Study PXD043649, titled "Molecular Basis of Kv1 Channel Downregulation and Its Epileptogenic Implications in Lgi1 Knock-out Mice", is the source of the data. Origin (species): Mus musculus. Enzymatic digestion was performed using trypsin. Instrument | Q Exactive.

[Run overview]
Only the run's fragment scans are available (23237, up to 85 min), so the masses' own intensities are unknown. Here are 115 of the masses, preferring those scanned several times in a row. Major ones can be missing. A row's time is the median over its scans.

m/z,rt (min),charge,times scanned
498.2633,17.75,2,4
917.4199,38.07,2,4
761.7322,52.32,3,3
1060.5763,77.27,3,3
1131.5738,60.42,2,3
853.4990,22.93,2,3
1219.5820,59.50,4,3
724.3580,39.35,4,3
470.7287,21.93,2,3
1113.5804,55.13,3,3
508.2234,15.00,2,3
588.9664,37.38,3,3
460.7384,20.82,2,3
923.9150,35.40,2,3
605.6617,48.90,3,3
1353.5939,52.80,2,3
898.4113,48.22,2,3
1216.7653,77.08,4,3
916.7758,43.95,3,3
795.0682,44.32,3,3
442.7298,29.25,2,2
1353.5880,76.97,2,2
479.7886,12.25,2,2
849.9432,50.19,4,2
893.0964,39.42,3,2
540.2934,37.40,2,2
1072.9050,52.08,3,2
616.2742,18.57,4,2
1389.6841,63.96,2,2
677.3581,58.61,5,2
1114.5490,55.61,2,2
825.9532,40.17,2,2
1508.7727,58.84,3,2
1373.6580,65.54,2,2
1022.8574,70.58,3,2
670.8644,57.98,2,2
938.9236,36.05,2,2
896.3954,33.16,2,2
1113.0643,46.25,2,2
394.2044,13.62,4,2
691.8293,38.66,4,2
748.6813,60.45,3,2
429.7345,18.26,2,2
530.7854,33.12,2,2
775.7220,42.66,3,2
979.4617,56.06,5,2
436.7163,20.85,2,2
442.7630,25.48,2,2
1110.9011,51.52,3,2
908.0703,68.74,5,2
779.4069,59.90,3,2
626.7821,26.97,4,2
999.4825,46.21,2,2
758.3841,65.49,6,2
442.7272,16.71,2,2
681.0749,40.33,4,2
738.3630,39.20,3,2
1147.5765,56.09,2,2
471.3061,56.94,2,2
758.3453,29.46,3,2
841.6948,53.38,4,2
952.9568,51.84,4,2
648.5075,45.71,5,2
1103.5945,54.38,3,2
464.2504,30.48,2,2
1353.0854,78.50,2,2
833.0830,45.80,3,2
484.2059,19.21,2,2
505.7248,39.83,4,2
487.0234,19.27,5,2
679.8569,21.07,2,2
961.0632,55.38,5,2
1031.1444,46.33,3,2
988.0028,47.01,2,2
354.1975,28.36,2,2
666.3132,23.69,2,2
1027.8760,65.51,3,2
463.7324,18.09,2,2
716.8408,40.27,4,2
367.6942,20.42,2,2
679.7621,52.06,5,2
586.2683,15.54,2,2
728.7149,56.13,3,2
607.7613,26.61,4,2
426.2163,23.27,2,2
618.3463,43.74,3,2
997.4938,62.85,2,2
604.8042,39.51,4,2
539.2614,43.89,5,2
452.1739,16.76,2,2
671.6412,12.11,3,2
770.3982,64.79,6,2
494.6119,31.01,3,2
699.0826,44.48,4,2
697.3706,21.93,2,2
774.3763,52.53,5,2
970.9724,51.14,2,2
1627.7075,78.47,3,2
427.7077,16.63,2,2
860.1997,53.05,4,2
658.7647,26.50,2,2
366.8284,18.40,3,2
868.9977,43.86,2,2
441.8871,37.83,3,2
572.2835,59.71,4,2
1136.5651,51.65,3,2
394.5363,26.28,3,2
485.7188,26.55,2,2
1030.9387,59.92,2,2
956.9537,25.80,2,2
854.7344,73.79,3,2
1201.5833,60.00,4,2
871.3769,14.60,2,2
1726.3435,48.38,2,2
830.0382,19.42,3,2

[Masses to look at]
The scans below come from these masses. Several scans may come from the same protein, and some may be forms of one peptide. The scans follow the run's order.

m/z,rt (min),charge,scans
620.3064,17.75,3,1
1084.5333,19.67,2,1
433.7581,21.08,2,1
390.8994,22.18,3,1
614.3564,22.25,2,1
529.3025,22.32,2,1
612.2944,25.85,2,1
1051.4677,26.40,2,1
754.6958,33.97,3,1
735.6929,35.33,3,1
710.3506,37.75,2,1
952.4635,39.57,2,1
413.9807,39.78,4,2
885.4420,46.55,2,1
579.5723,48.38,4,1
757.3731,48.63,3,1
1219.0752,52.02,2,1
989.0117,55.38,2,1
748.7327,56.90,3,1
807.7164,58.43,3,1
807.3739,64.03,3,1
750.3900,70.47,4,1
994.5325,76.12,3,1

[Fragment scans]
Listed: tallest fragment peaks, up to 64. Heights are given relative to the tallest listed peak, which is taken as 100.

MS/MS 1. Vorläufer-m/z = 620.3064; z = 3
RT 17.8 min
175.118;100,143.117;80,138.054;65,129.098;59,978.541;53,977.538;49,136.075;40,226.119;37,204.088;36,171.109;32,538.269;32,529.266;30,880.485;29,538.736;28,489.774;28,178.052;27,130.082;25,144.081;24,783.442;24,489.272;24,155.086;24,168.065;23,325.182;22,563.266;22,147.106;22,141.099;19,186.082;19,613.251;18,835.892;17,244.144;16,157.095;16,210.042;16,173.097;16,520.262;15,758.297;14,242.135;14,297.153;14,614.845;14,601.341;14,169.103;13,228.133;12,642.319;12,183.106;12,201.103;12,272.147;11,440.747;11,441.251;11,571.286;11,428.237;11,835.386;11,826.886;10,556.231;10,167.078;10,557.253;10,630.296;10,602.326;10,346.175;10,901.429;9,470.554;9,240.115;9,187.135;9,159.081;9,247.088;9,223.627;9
Peak assignments: 175.118 (y(1)) | 223.627 (y(3)^2) | 538.269 (y(8)^2) | 563.266 (y(14)^3) | 171.109 (b(2)) | 228.133 (b(3)) | 325.182 (b(4)) | 428.237 (y(3)-H2O) | 529.266 (y(8)-H2O^2) | 835.386 (y(14)-H2O^2) | 835.892 (y(14)-NH3^2) | 143.117 (a(2)) | 556.231 (internal PSQQD) | 630.296 (internal PNRFD)
Top candidate: GLGPSQQDPNRFDRDR picked at isotope +1 [possible]

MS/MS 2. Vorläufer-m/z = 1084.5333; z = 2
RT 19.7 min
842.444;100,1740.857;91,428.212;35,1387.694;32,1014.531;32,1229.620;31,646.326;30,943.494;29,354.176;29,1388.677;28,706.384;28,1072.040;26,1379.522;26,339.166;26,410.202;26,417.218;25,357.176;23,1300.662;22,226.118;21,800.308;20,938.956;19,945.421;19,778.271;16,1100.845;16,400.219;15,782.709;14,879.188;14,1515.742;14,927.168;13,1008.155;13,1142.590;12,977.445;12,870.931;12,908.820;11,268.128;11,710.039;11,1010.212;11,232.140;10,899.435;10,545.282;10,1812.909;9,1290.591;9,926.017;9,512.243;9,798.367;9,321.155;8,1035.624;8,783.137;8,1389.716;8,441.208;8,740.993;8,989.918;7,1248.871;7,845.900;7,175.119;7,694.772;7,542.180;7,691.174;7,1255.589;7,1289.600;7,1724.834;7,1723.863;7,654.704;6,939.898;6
Peak assignments: 175.119 (y(1)) | 232.140 (y(2)) | 417.218 (y(4)) | 545.282 (y(5)) | 646.326 (y(6)) | 842.444 (y(8)) | 943.494 (y(9)) | 1014.531 (y(10)) | 1142.590 (y(11)) | 1229.620 (y(12)) | 1300.662 (y(13)) | 1387.694 (y(14)) | 1515.742 (y(15)) | 1740.857 (y(17)) | 870.931 (y(17)^2) | 357.176 (b(4)) | 428.212 (b(5)) | 268.128 (b(3)-H2O) | 339.166 (b(4)-H2O) | 410.202 (b(5)-H2O) | 400.219 (a(5)) | 226.118 (internal PQ) | 354.176 (internal PQQ) | 441.208 (internal PQQS) | 512.243 (internal PQQSA)
Top candidate: SPTAAPQQSASQATPVTQGQGR [confident]

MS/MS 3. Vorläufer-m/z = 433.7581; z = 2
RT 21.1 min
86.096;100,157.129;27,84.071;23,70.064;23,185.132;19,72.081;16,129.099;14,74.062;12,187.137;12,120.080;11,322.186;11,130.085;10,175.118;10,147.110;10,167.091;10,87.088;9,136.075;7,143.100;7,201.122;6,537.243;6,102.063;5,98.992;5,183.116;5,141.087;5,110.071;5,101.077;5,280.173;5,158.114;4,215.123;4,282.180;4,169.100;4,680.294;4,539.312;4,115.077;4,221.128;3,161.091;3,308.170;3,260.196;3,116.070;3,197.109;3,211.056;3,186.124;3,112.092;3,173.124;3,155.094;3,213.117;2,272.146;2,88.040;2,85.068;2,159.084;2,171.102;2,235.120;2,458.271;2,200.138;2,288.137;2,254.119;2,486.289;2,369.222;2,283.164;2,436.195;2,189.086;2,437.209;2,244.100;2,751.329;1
Peak assignments: no assignments
Top candidate: unassigned

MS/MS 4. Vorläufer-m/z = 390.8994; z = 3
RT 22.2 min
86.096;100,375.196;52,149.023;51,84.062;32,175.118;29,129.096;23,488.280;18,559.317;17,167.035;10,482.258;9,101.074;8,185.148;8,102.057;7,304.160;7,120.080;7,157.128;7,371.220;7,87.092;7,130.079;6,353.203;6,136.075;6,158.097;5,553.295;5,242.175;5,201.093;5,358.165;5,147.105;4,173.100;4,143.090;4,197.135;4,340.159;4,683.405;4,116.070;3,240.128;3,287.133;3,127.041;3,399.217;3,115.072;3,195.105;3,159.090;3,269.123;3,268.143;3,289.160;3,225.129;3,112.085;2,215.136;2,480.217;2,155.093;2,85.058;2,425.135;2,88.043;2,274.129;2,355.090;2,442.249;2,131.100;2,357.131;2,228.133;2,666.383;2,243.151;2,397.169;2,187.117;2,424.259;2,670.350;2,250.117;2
Peak assignments: 175.118 (y(1)) | 304.160 (y(2)) | 375.196 (y(3)) | 488.280 (y(4)) | 559.317 (y(5)) | 353.203 (y(9)^3) | 683.405 (b(6)) | 287.133 (y(2)-NH3) | 670.350 (y(6)-NH3) | 666.383 (b(6)-NH3) | 86.096 (imm. L/I) | 112.085 (imm. R-NH3)
Top candidate: LKELQAIAER [confident]

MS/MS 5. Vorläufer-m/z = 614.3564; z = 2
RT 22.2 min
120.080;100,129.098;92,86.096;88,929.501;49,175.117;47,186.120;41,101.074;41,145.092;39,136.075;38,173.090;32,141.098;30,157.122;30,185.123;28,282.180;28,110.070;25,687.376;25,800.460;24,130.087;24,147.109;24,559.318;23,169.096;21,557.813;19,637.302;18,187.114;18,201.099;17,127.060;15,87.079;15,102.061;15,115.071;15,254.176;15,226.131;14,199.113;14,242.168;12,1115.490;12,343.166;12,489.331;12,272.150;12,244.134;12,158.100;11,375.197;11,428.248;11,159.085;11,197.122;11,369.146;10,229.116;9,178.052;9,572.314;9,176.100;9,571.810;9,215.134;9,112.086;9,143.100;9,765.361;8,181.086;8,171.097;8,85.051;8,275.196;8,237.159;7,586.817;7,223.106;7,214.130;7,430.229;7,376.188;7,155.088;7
Compared with scan 4, the neutral mass is about 57.02 Da heavier. The peaks in common include that scan's y(1), y(3) and y(5).
Peak assignments: 175.117 (y(1)) | 375.197 (y(3)) | 559.318 (y(5)) | 687.376 (y(6)) | 800.460 (y(7)) | 929.501 (y(8)) | 557.813 (y(9)^2) | 428.248 (b(3)) | 282.180 (b(2)-NH3) | 86.096 (imm. L/I) | 112.086 (imm. R-NH3)
Top candidate: LK(cam)ELQAIAER [likely]

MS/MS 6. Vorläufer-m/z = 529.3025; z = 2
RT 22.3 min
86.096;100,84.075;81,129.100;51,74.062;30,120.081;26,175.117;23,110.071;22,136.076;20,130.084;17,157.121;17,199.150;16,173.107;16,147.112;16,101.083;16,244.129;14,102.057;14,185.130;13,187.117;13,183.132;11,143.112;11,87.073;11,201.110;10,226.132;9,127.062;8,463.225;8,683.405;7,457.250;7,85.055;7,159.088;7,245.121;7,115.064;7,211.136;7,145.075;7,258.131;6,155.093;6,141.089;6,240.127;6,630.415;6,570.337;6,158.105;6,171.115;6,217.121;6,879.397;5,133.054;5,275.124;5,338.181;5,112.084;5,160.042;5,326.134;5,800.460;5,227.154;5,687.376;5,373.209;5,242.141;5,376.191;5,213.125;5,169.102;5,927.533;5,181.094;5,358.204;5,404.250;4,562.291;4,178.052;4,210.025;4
Peak assignments: 175.117 (y(1)) | 687.376 (y(6)) | 800.460 (y(7)) | 683.405 (b(6)) | 86.096 (imm. L/I)
Top candidate: KELQAIAER [likely]

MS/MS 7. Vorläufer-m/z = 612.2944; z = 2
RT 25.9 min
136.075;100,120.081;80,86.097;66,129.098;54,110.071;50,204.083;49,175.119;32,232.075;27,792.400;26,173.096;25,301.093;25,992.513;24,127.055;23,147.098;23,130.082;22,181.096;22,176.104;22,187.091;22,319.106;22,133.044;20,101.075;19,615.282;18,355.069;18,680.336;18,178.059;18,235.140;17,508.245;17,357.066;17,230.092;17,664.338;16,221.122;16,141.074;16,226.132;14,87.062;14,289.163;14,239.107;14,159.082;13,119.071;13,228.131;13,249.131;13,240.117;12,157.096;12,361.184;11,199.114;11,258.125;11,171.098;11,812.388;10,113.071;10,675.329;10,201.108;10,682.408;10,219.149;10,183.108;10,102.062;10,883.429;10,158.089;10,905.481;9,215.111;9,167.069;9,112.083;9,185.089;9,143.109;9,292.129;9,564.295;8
Peak assignments: 175.119 (y(1)) | 361.184 (y(3)) | 508.245 (y(4)) | 664.338 (y(5)) | 792.400 (y(6)) | 905.481 (y(7)) | 992.513 (y(8)) | 232.075 (b(2)) | 319.106 (b(3)) | 301.093 (b(3)-H2O) | 133.044 (a(1)) | 86.097 (imm. L/I) | 120.081 (imm. F)
Top candidate: C(cam)ASIQK(fo)FGER [possible]; C(cam)ASLQK(fo)FGER [possible]

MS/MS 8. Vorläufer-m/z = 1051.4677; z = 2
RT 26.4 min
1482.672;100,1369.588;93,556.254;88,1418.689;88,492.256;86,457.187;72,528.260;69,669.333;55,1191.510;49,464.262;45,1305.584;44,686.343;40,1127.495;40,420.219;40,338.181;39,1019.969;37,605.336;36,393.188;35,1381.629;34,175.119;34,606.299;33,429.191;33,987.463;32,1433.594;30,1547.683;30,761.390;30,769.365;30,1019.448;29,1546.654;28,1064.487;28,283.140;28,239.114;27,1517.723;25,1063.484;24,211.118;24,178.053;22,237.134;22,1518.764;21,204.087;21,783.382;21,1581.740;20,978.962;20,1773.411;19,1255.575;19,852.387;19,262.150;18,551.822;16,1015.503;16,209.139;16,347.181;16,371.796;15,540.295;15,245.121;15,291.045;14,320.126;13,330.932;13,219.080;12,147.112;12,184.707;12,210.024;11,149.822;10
Peak assignments: 175.119 (y(1)) | 262.150 (y(2)) | 420.219 (y(4)) | 606.299 (y(5)) | 769.365 (y(6)) | 1433.594 (y(12)) | 219.080 (b(2)) | 320.126 (b(3)) | 457.187 (b(4)) | 556.254 (b(5)) | 669.333 (b(6)) | 783.382 (b(7)) | 245.121 (y(2)-NH3) | 393.188 (b(4)-CH4SO) | 492.256 (b(5)-CH4SO) | 605.336 (b(6)-CH4SO) | 429.191 (a(4)) | 528.260 (a(5)) | 338.181 (internal THV) | 464.262 (internal HVIN)
Top candidate: AM(ox)THVINQGMAM(diox)YWGTSR [possible]; AM(ox)THVINQGM(diox)AMYWGTSR [unlikely]

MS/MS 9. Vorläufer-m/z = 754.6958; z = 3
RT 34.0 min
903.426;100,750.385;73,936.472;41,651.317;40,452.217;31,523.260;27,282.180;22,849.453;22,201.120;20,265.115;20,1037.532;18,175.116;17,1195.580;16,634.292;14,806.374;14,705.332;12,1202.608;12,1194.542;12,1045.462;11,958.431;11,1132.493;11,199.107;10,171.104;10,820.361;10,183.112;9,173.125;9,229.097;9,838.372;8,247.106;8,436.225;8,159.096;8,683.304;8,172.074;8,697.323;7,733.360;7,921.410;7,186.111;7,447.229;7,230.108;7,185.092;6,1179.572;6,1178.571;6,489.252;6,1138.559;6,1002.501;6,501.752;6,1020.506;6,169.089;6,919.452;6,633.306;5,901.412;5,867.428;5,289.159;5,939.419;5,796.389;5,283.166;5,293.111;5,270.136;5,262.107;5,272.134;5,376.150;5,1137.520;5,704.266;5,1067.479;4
Peak assignments: 175.116 (y(1)) | 289.159 (y(2)) | 436.225 (y(3)) | 523.260 (y(4)) | 651.317 (y(5)) | 750.385 (y(6)) | 849.453 (y(7)) | 936.472 (y(8)) | 1037.532 (y(9)) | 293.111 (b(2)) | 838.372 (b(6)) | 939.419 (b(7)) | 1067.479 (b(8)) | 806.374 (b(14)^2) | 272.134 (y(2)-NH3) | 633.306 (y(5)-H2O) | 634.292 (y(5)-NH3) | 733.360 (y(6)-NH3) | 919.452 (y(8)-NH3) | 1020.506 (y(9)-NH3) | 1178.571 (y(11)-NH3) | 376.150 (b(3)-H2O) | 820.361 (b(6)-H2O) | 921.410 (b(7)-H2O) | 265.115 (a(2)) | 183.112 (internal VT-H2O) | 201.120 (internal VT) | 1179.572 (y(11)-NH3 M+1)
Top candidate: EYTC(cam)K(cam)VTQGTTSVVQSFNR [likely]

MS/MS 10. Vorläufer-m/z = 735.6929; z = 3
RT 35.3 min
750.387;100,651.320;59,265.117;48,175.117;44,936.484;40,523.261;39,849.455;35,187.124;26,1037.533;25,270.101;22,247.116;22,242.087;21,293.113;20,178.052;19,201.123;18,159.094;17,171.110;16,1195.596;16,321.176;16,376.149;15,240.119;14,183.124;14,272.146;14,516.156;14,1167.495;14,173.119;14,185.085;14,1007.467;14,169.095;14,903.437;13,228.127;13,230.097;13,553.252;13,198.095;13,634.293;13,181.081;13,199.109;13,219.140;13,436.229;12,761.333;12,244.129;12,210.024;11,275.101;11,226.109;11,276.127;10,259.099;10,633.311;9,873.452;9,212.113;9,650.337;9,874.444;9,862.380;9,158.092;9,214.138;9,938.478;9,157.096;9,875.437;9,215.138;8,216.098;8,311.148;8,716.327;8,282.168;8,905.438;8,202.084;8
Peak assignments: 175.117 (y(1)) | 436.229 (y(3)) | 523.261 (y(4)) | 651.320 (y(5)) | 750.387 (y(6)) | 849.455 (y(7)) | 936.484 (y(8)) | 1037.533 (y(9)) | 1195.596 (y(11)) | 293.113 (b(2)) | 158.092 (y(1)-NH3) | 633.311 (y(5)-H2O) | 634.293 (y(5)-NH3) | 275.101 (b(2)-H2O) | 376.149 (b(3)-H2O) | 1007.467 (b(18)-NH3^2) | 265.117 (a(2)) | 201.123 (internal VT) | 216.098 (internal QS)
Top candidate: EYTC(cam)KVTQGTTSVVQSFNR [confident]

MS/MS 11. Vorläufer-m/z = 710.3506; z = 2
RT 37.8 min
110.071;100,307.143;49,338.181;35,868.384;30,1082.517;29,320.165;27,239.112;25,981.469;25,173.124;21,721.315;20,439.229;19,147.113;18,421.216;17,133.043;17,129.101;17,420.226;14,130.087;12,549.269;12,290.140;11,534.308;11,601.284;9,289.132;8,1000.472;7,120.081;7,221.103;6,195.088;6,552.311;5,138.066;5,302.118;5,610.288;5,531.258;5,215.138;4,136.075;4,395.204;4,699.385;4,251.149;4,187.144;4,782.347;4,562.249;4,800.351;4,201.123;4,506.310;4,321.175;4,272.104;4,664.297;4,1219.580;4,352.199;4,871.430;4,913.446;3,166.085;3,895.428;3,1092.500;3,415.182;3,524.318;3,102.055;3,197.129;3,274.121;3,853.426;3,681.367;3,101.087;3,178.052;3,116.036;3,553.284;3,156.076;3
Peak assignments: 147.113 (y(1)) | 307.143 (y(2)) | 420.226 (y(3)) | 549.269 (y(4)) | 664.297 (y(5)) | 721.315 (y(6)) | 868.384 (y(7)) | 981.469 (y(8)) | 1082.517 (y(9)) | 1219.580 (y(10)) | 610.288 (y(10)^2) | 201.123 (b(2)) | 338.181 (b(3)) | 439.229 (b(4)) | 552.311 (b(5)) | 699.385 (b(6)) | 871.430 (b(8)) | 1000.472 (b(9)) | 129.101 (y(1)-H2O) | 130.087 (y(1)-NH3) | 289.132 (y(2)-H2O) | 531.258 (y(4)-H2O) | 601.284 (y(10)-H2O^2) | 421.216 (b(4)-H2O) | 534.308 (b(5)-H2O) | 681.367 (b(6)-H2O) | 853.426 (b(8)-H2O) | 524.318 (a(5)) | 187.144 (internal TL-CO) | 197.129 (internal TL-H2O) | 215.138 (internal TL) | 221.103 (internal HT-H2O) | 239.112 (internal HT) | 251.149 (internal LH) | 274.121 (internal LC(cam)) | 352.199 (internal LHT) | 415.182 (internal GDEL) | 102.055 (imm. E) | 110.071 (imm. H) | 120.081 (imm. F) | 133.043 (imm. C(cam))
Top candidate: SLHTLFGDELC(cam)K [confident]

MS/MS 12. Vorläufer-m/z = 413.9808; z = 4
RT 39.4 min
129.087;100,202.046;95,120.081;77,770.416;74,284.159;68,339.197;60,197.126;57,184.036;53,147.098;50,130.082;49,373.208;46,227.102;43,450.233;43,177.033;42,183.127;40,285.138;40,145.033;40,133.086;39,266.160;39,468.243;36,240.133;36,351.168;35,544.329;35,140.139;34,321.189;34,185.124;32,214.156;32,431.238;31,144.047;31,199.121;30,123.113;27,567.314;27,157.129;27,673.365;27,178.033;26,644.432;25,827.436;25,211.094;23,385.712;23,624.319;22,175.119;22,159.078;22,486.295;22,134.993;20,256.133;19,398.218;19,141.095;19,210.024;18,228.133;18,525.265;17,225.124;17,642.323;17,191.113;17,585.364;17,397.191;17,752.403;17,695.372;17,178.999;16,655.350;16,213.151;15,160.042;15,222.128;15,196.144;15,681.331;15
Peak assignments: no assignments
Top candidate: no reliable match

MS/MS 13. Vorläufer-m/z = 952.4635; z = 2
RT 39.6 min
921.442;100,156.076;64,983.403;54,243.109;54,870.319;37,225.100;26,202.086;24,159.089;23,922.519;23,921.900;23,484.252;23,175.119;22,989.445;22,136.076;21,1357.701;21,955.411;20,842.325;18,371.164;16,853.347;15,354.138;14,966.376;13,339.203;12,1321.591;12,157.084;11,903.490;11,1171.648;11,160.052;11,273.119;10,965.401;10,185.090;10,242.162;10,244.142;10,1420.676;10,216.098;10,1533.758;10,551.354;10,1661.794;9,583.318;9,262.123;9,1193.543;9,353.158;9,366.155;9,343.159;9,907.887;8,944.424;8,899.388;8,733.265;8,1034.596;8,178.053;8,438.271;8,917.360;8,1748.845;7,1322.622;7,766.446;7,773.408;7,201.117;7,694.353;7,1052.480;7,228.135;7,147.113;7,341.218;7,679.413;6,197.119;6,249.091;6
Peak assignments: 156.076 (y(1)) | 243.109 (y(2)) | 371.164 (y(3)) | 484.252 (y(4)) | 583.318 (y(5)) | 1034.596 (y(9)) | 1171.648 (y(10)) | 202.086 (b(2)) | 273.119 (b(3)) | 733.265 (b(7)) | 870.319 (b(8)) | 983.403 (b(9)) | 1193.543 (b(11)) | 1321.591 (b(12)) | 1420.676 (b(13)) | 1533.758 (b(14)) | 1661.794 (b(15)) | 1748.845 (b(16)) | 225.100 (y(2)-H2O) | 353.158 (y(3)-H2O) | 354.138 (y(3)-NH3) | 694.353 (y(6)-NH3) | 903.490 (y(8)-H2O) | 965.401 (b(9)-H2O) | 966.376 (b(9)-NH3) | 842.325 (a(8)) | 955.411 (a(9)) | 216.098 (internal QS) | 228.135 (internal QV) | 339.203 (internal PLQ) | 341.218 (internal LQV) | 438.271 (internal PLQV) | 551.354 (internal PLQVL) | 679.413 (internal PLQVLQ)
Top candidate: NSASEEDHLPLQVLQSH [confident]

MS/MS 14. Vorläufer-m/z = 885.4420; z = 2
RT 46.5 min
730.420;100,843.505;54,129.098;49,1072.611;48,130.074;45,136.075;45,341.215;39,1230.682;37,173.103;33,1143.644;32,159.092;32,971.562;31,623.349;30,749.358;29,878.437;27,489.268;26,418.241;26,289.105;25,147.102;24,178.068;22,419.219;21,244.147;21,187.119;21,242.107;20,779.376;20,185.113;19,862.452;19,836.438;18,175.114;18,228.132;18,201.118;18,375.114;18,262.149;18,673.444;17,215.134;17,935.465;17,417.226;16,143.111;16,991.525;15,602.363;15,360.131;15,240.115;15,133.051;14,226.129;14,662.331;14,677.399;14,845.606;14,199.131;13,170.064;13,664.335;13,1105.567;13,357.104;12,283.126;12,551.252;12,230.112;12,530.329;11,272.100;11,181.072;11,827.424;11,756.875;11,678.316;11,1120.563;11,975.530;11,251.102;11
Peak assignments: 551.252 (b(5)) | 664.335 (b(6)) | 779.376 (b(7)) | 878.437 (b(8)) | 991.525 (b(9)) | 1120.563 (b(10))
Top candidate: LGEHNIDVLEGGEQFI [possible]

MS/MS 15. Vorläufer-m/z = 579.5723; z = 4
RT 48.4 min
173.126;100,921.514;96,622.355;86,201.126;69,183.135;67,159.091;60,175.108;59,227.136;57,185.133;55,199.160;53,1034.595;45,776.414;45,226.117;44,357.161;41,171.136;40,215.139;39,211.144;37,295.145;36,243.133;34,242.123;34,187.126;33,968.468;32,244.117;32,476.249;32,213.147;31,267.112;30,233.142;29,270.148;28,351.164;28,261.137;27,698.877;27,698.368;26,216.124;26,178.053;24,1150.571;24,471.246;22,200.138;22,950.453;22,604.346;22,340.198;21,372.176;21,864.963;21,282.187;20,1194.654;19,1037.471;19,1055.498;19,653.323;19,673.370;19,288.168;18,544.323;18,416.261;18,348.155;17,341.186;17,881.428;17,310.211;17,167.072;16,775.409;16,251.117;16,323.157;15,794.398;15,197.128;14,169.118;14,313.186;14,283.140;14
Peak assignments: 622.355 (y(5)) | 921.514 (y(8)) | 1034.595 (y(9)) | 864.963 (y(15)^2) | 201.126 (b(2)) | 604.346 (y(5)-H2O) | 270.148 (b(3)-H2O) | 1150.571 (b(11)-H2O) | 173.126 (a(2)) | 340.198 (internal NKP) | 348.155 (internal PYS) | 476.249 (internal KPYS)
Top candidate: LSSSIVHEIDSILGNKPYSKK [probable]

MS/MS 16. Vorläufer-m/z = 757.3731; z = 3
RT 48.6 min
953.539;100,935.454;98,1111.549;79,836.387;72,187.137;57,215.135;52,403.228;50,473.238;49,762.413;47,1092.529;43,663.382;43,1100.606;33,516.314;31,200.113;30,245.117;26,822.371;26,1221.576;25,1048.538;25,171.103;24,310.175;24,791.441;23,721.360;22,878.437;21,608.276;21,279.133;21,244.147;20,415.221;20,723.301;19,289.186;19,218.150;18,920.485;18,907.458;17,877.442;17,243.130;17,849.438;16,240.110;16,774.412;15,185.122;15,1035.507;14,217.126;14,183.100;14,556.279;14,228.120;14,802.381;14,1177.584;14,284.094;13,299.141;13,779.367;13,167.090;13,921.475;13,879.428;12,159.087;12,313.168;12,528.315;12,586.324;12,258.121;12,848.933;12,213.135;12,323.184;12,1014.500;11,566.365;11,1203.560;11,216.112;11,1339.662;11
Peak assignments: 608.276 (b(5)) | 721.360 (b(6)) | 836.387 (b(7)) | 935.454 (b(8)) | 1048.538 (b(9)) | 1177.584 (b(10)) | 907.458 (a(8))
Top candidate: LGEH(cam)NIDVLEGGEQFIDAEK [unlikely]; LGE(cam)HNIDVLEGGEQFIDAEK [unlikely]; (cam)-LGEHNIDVLEGGEQFIDAEK [unlikely]

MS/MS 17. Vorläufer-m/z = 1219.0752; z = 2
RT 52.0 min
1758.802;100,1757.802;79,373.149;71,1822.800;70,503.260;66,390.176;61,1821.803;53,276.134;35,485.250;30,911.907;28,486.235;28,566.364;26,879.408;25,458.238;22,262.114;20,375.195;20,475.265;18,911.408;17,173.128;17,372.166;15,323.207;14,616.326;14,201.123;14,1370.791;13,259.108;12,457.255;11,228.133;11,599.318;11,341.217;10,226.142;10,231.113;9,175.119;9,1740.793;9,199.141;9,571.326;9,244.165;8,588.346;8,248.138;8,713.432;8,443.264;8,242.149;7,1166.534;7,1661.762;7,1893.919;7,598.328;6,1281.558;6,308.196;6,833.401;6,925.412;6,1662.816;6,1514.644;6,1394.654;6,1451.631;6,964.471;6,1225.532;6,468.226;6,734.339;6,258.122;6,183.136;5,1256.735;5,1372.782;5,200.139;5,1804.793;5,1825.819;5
Peak assignments: 175.119 (y(1)) | 734.339 (y(5)) | 1225.532 (y(9)) | 1821.803 (y(14)) | 911.408 (y(14)^2) | 276.134 (b(2)) | 390.176 (b(3)) | 503.260 (b(4)) | 833.401 (y(6)-CH4SO) | 1757.802 (y(14)-CH4SO) | 879.408 (y(14)-CH4SO^2) | 258.122 (b(2)-H2O) | 259.108 (b(2)-NH3) | 372.166 (b(3)-H2O) | 373.149 (b(3)-NH3) | 485.250 (b(4)-H2O) | 486.235 (b(4)-NH3) | 598.328 (b(5)-H2O) | 599.318 (b(5)-NH3) | 248.138 (a(2)) | 475.265 (a(4)) | 308.196 (internal IPP) | 341.217 (internal NLI) | 468.226 (internal PPIC(cam)) | 911.907 (y(14)^2 M+1) | 1758.802 (y(14)-CH4SO M+1) | 1822.800 (y(14) M+1)
Top candidate: QFNLIPPIC(cam)EQAEYHM(ox)FQR [probable]

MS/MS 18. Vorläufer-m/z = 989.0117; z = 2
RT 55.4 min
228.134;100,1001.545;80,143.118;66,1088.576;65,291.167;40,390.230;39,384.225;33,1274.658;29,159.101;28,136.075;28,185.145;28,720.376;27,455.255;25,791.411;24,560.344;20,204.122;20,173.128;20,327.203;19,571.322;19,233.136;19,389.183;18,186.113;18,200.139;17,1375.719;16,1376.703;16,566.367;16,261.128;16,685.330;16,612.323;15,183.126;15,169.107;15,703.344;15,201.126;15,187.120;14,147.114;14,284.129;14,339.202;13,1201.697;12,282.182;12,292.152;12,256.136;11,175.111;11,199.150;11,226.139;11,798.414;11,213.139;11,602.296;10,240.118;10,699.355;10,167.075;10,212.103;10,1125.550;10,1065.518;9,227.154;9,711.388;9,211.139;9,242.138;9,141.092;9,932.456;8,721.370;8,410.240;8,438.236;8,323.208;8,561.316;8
Peak assignments: 147.114 (y(1)) | 291.167 (y(3)) | 390.230 (y(4)) | 560.344 (y(6)) | 720.376 (y(7)) | 791.411 (y(8)) | 1001.545 (y(10)) | 1088.576 (y(11)) | 1274.658 (y(12)) | 1375.719 (y(13)) | 228.134 (b(2)) | 327.203 (b(3)) | 384.225 (b(4)) | 455.255 (b(5)) | 602.296 (b(6)) | 703.344 (b(7)) | 685.330 (b(7)-H2O) | 143.118 (a(1)) | 200.139 (a(2)) | 282.182 (internal PLA)
Top candidate: (cam)-IGVGAM(ox)TWSPLAC(cam)GIVSGK [likely]

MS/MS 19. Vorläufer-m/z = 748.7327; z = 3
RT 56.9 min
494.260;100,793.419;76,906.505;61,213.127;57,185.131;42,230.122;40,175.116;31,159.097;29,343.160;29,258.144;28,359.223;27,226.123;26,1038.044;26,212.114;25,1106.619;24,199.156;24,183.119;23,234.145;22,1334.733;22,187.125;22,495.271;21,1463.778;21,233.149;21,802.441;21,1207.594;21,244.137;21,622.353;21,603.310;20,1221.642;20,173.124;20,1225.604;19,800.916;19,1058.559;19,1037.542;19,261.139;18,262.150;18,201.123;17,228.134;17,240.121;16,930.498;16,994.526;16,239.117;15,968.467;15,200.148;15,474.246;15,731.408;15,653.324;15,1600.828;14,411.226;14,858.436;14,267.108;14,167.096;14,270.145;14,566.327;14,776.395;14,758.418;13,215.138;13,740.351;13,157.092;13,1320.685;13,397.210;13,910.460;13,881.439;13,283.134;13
Peak assignments: 234.145 (y(2)) | 397.210 (y(3)) | 494.260 (y(4)) | 622.353 (y(5)) | 793.419 (y(7)) | 906.505 (y(8)) | 1106.619 (y(10)) | 1221.642 (y(11)) | 1334.733 (y(12)) | 1463.778 (y(13)) | 1600.828 (y(14)) | 800.916 (y(14)^2) | 1037.542 (y(19)^2) | 258.144 (b(2)) | 910.460 (b(8)) | 1225.604 (b(11)) | 776.395 (y(7)-NH3) | 1207.594 (b(11)-H2O) | 1320.685 (b(12)-H2O) | 1038.044 (y(19)^2 M+1)
Top candidate: (cam)-LSSSIVHEIDSILGNKPYSK [possible]

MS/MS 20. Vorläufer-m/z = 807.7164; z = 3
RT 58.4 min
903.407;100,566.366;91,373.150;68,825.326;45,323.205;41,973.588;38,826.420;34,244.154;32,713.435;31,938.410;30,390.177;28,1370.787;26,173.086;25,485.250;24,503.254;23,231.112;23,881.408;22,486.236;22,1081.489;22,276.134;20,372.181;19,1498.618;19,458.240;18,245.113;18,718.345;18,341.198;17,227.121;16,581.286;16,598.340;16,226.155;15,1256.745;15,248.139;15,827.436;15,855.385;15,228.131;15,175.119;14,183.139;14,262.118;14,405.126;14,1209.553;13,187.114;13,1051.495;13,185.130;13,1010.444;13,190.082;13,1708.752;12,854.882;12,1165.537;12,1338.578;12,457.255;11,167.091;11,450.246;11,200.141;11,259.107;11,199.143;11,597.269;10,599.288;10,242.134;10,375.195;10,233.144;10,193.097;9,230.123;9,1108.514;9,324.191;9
Relative to scan 17, this peptide measures about 16.01 Da lighter. Shared peaks include that scan's b(2), b(3) and y(1). Shifted by that mass, divided by the ion's charge: scan 17's y(5) to 718.345, y(14)^2 to 903.407.
Peak assignments: 175.119 (y(1)) | 450.246 (y(3)) | 581.286 (y(4)) | 718.345 (y(5)) | 881.408 (y(6)) | 1010.444 (y(7)) | 1081.489 (y(8)) | 1209.553 (y(9)) | 1338.578 (y(10)) | 1498.618 (y(11)) | 1708.752 (y(13)) | 854.882 (y(13)^2) | 903.407 (y(14)^2) | 276.134 (b(2)) | 390.177 (b(3)) | 259.107 (b(2)-NH3) | 373.150 (b(3)-NH3) | 485.250 (b(4)-H2O) | 486.236 (b(4)-NH3) | 598.340 (b(5)-H2O) | 248.139 (a(2)) | 597.269 (internal PPIC(cam)E) | 855.385 (y(13)^2 M+1)
Top candidate: QFNLIPPIC(cam)EQAEYHMFQR [confident]

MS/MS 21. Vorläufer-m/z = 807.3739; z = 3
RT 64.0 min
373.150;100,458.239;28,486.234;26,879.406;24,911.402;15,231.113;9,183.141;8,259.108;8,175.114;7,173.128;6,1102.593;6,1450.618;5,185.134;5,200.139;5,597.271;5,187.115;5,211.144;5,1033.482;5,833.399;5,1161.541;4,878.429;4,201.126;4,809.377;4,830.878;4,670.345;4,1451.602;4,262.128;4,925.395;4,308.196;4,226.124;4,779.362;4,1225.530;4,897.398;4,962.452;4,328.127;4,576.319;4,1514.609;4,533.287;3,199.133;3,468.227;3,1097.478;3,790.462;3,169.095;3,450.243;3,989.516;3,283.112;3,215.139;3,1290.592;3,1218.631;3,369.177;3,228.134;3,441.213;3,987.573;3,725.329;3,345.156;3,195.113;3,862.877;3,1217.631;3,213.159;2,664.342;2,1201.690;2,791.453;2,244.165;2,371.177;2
Relative to scan 17, the neutral mass is about 17.04 Da lighter. The peaks in common include scan 17's y(9) and y(14)^2. Shifted by that mass: scan 17's b(3) to 373.150, b(4) to 486.234.
Peak assignments: 450.243 (y(3)) | 597.271 (y(4)) | 897.398 (y(6)) | 1097.478 (y(8)) | 1225.530 (y(9)) | 1514.609 (y(11)) | 862.877 (y(13)^2) | 911.402 (y(14)^2) | 259.108 (b(2)) | 373.150 (b(3)) | 486.234 (b(4)) | 833.399 (y(6)-CH4SO) | 1033.482 (y(8)-CH4SO) | 1161.541 (y(9)-CH4SO) | 1450.618 (y(11)-CH4SO) | 830.878 (y(13)-CH4SO^2) | 879.406 (y(14)-CH4SO^2) | 468.227 (b(4)-H2O) | 231.113 (a(2)) | 345.156 (a(3)) | 458.239 (a(4)) | 195.113 (internal PP) | 200.139 (internal NL-CO) | 211.144 (internal IP) | 228.134 (internal NL) | 308.196 (internal IPP) | 725.329 (internal PPIC(cam)EQ)
Top candidate: (pyro)-QFNLIPPIC(cam)EQAEYHM(ox)FQR [confident]

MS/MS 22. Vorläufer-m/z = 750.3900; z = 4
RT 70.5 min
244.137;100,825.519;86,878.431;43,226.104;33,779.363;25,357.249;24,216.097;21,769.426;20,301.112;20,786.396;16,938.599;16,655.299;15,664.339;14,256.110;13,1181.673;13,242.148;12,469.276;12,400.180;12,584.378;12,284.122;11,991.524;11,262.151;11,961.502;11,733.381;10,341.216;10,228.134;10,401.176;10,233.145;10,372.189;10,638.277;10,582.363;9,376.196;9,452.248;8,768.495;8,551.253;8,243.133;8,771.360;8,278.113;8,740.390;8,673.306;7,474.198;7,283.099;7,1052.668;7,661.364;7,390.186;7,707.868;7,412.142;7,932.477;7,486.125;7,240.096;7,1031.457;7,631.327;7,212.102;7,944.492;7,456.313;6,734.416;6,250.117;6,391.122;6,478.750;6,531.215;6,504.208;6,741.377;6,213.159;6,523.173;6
Peak assignments: 357.249 (y(3)) | 456.313 (y(4)) | 584.378 (y(5)) | 768.495 (y(7)) | 825.519 (y(8)) | 938.599 (y(9)) | 1181.673 (y(11)) | 301.112 (b(3)) | 400.180 (b(4)) | 673.306 (b(7)) | 786.396 (b(8)) | 283.099 (b(3)-H2O) | 655.299 (b(7)-H2O) | 216.097 (a(2)) | 372.189 (a(4)) | 242.148 (internal LGA) | 341.216 (internal IQV) | 504.208 (internal LM(ox)EN)
Top candidate: NEGVSSVLLGASN(deam)AEQLM(ox)ENIGAIQVLPK [possible]; NEGVSSVLLGASNAEQ(deam)LM(ox)ENIGAIQVLPK [unlikely]; NEGVSSVLLGASNAEQLM(ox)ENIGAIQVLPK picked at isotope +1 [unlikely]

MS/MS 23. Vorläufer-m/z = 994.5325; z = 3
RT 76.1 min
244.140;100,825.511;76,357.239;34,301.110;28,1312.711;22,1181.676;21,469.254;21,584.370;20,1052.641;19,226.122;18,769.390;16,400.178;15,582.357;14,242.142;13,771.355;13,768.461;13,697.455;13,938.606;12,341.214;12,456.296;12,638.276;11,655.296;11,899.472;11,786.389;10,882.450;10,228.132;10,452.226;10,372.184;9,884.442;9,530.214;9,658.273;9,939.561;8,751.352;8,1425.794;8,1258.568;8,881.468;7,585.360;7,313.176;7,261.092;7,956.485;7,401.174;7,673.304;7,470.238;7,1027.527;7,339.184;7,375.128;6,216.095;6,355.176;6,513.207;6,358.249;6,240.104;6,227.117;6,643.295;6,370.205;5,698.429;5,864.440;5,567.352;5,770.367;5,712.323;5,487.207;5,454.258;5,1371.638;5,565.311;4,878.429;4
Peak assignments: 584.370 (y(5)) | 697.455 (y(6)) | 825.511 (y(8)) | 1052.641 (y(10)) | 1181.676 (y(11)) | 1312.711 (y(12)) | 1425.794 (y(13)) | 301.110 (b(3)) | 400.178 (b(4)) | 487.207 (b(5)) | 673.304 (b(7)) | 786.389 (b(8)) | 899.472 (b(9)) | 956.485 (b(10)) | 1027.527 (b(11)) | 655.296 (b(7)-H2O) | 881.468 (b(9)-H2O) | 882.450 (b(9)-NH3) | 216.095 (a(2)) | 372.184 (a(4)) | 341.214 (internal IQV) | 370.205 (internal GAIQ) | 375.128 (internal MEN)
Top candidate: NEGVSSVLLGASNAEQLMENIGAIQVLPK [confident]

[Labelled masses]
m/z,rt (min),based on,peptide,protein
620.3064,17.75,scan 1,GLGPSQQDPNRFDRDR picked at isotope +1 (only a guess),"Trpv2, if the peptide is right"
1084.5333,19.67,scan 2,SPTAAPQQSASQATPVTQGQGR,Syn1
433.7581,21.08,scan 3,not assigned,-
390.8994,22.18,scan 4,LKELQAIAER,Kcnab2
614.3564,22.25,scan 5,LK(cam)ELQAIAER (uncertain),"Kcnab2, if the peptide is right"
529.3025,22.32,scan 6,KELQAIAER (uncertain),"Kcnab2, if the peptide is right"
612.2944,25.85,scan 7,C(cam)ASIQK(fo)FGER (I or L uncertain),"ALB of Bos taurus, a contaminant"
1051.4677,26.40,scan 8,AM(ox)THVINQGMAM(diox)YWGTSR (site uncertain),Kcnab2 (or a close relative)
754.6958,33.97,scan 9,EYTC(cam)K(cam)VTQGTTSVVQSFNR (uncertain),-
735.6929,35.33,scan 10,EYTC(cam)KVTQGTTSVVQSFNR,-
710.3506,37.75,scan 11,SLHTLFGDELC(cam)K,"ALB of Bos taurus, a contaminant"
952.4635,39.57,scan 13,NSASEEDHLPLQVLQSH,Trpv2
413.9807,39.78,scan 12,not assigned,-
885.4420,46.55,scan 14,LGEHNIDVLEGGEQFI (uncertain),"RIKEN cDNA 1810009J06 gene (Q9CPN7), if the peptide is right"
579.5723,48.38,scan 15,LSSSIVHEIDSILGNKPYSKK,Kcnab2
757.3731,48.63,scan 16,LGEH(cam)NIDVLEGGEQFIDAEK (only a guess),"RIKEN cDNA 1810009J06 gene (Q9CPN7), if the peptide is right"
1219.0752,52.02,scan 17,QFNLIPPIC(cam)EQAEYHM(ox)FQR,Kcnab2
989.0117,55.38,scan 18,(cam)-IGVGAM(ox)TWSPLAC(cam)GIVSGK (uncertain),"Kcnab2, if the peptide is right"
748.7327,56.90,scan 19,(cam)-LSSSIVHEIDSILGNKPYSK (uncertain),"Kcnab2, if the peptide is right"
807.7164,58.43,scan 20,QFNLIPPIC(cam)EQAEYHMFQR,Kcnab2
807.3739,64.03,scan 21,(pyro)-QFNLIPPIC(cam)EQAEYHM(ox)FQR,Kcnab2
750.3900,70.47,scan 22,NEGVSSVLLGASN(deam)AEQLM(ox)ENIGAIQVLPK (uncertain),Kcnab2
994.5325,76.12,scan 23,NEGVSSVLLGASNAEQLMENIGAIQVLPK,Kcnab2

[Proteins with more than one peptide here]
- Scans 4, 8, 15, 17, 20, 21, 22 and 23: 5 peptides of Voltage-gated potassium channel subunit beta-2 (Kcnab2, P62482). These scans cover residues 172-189, 204-222, 289-298 and 314-363 of its 367 residues. 1 of the peptides could also come from a close relative. Scans 5, 6, 18 and 19 may belong here too.
- Scans 7 and 11: 2 peptides of Albumin (ALB, P02769, Bos taurus), a common contaminant. These scans cover residues 89-100 and 223-232 of its 607 residues.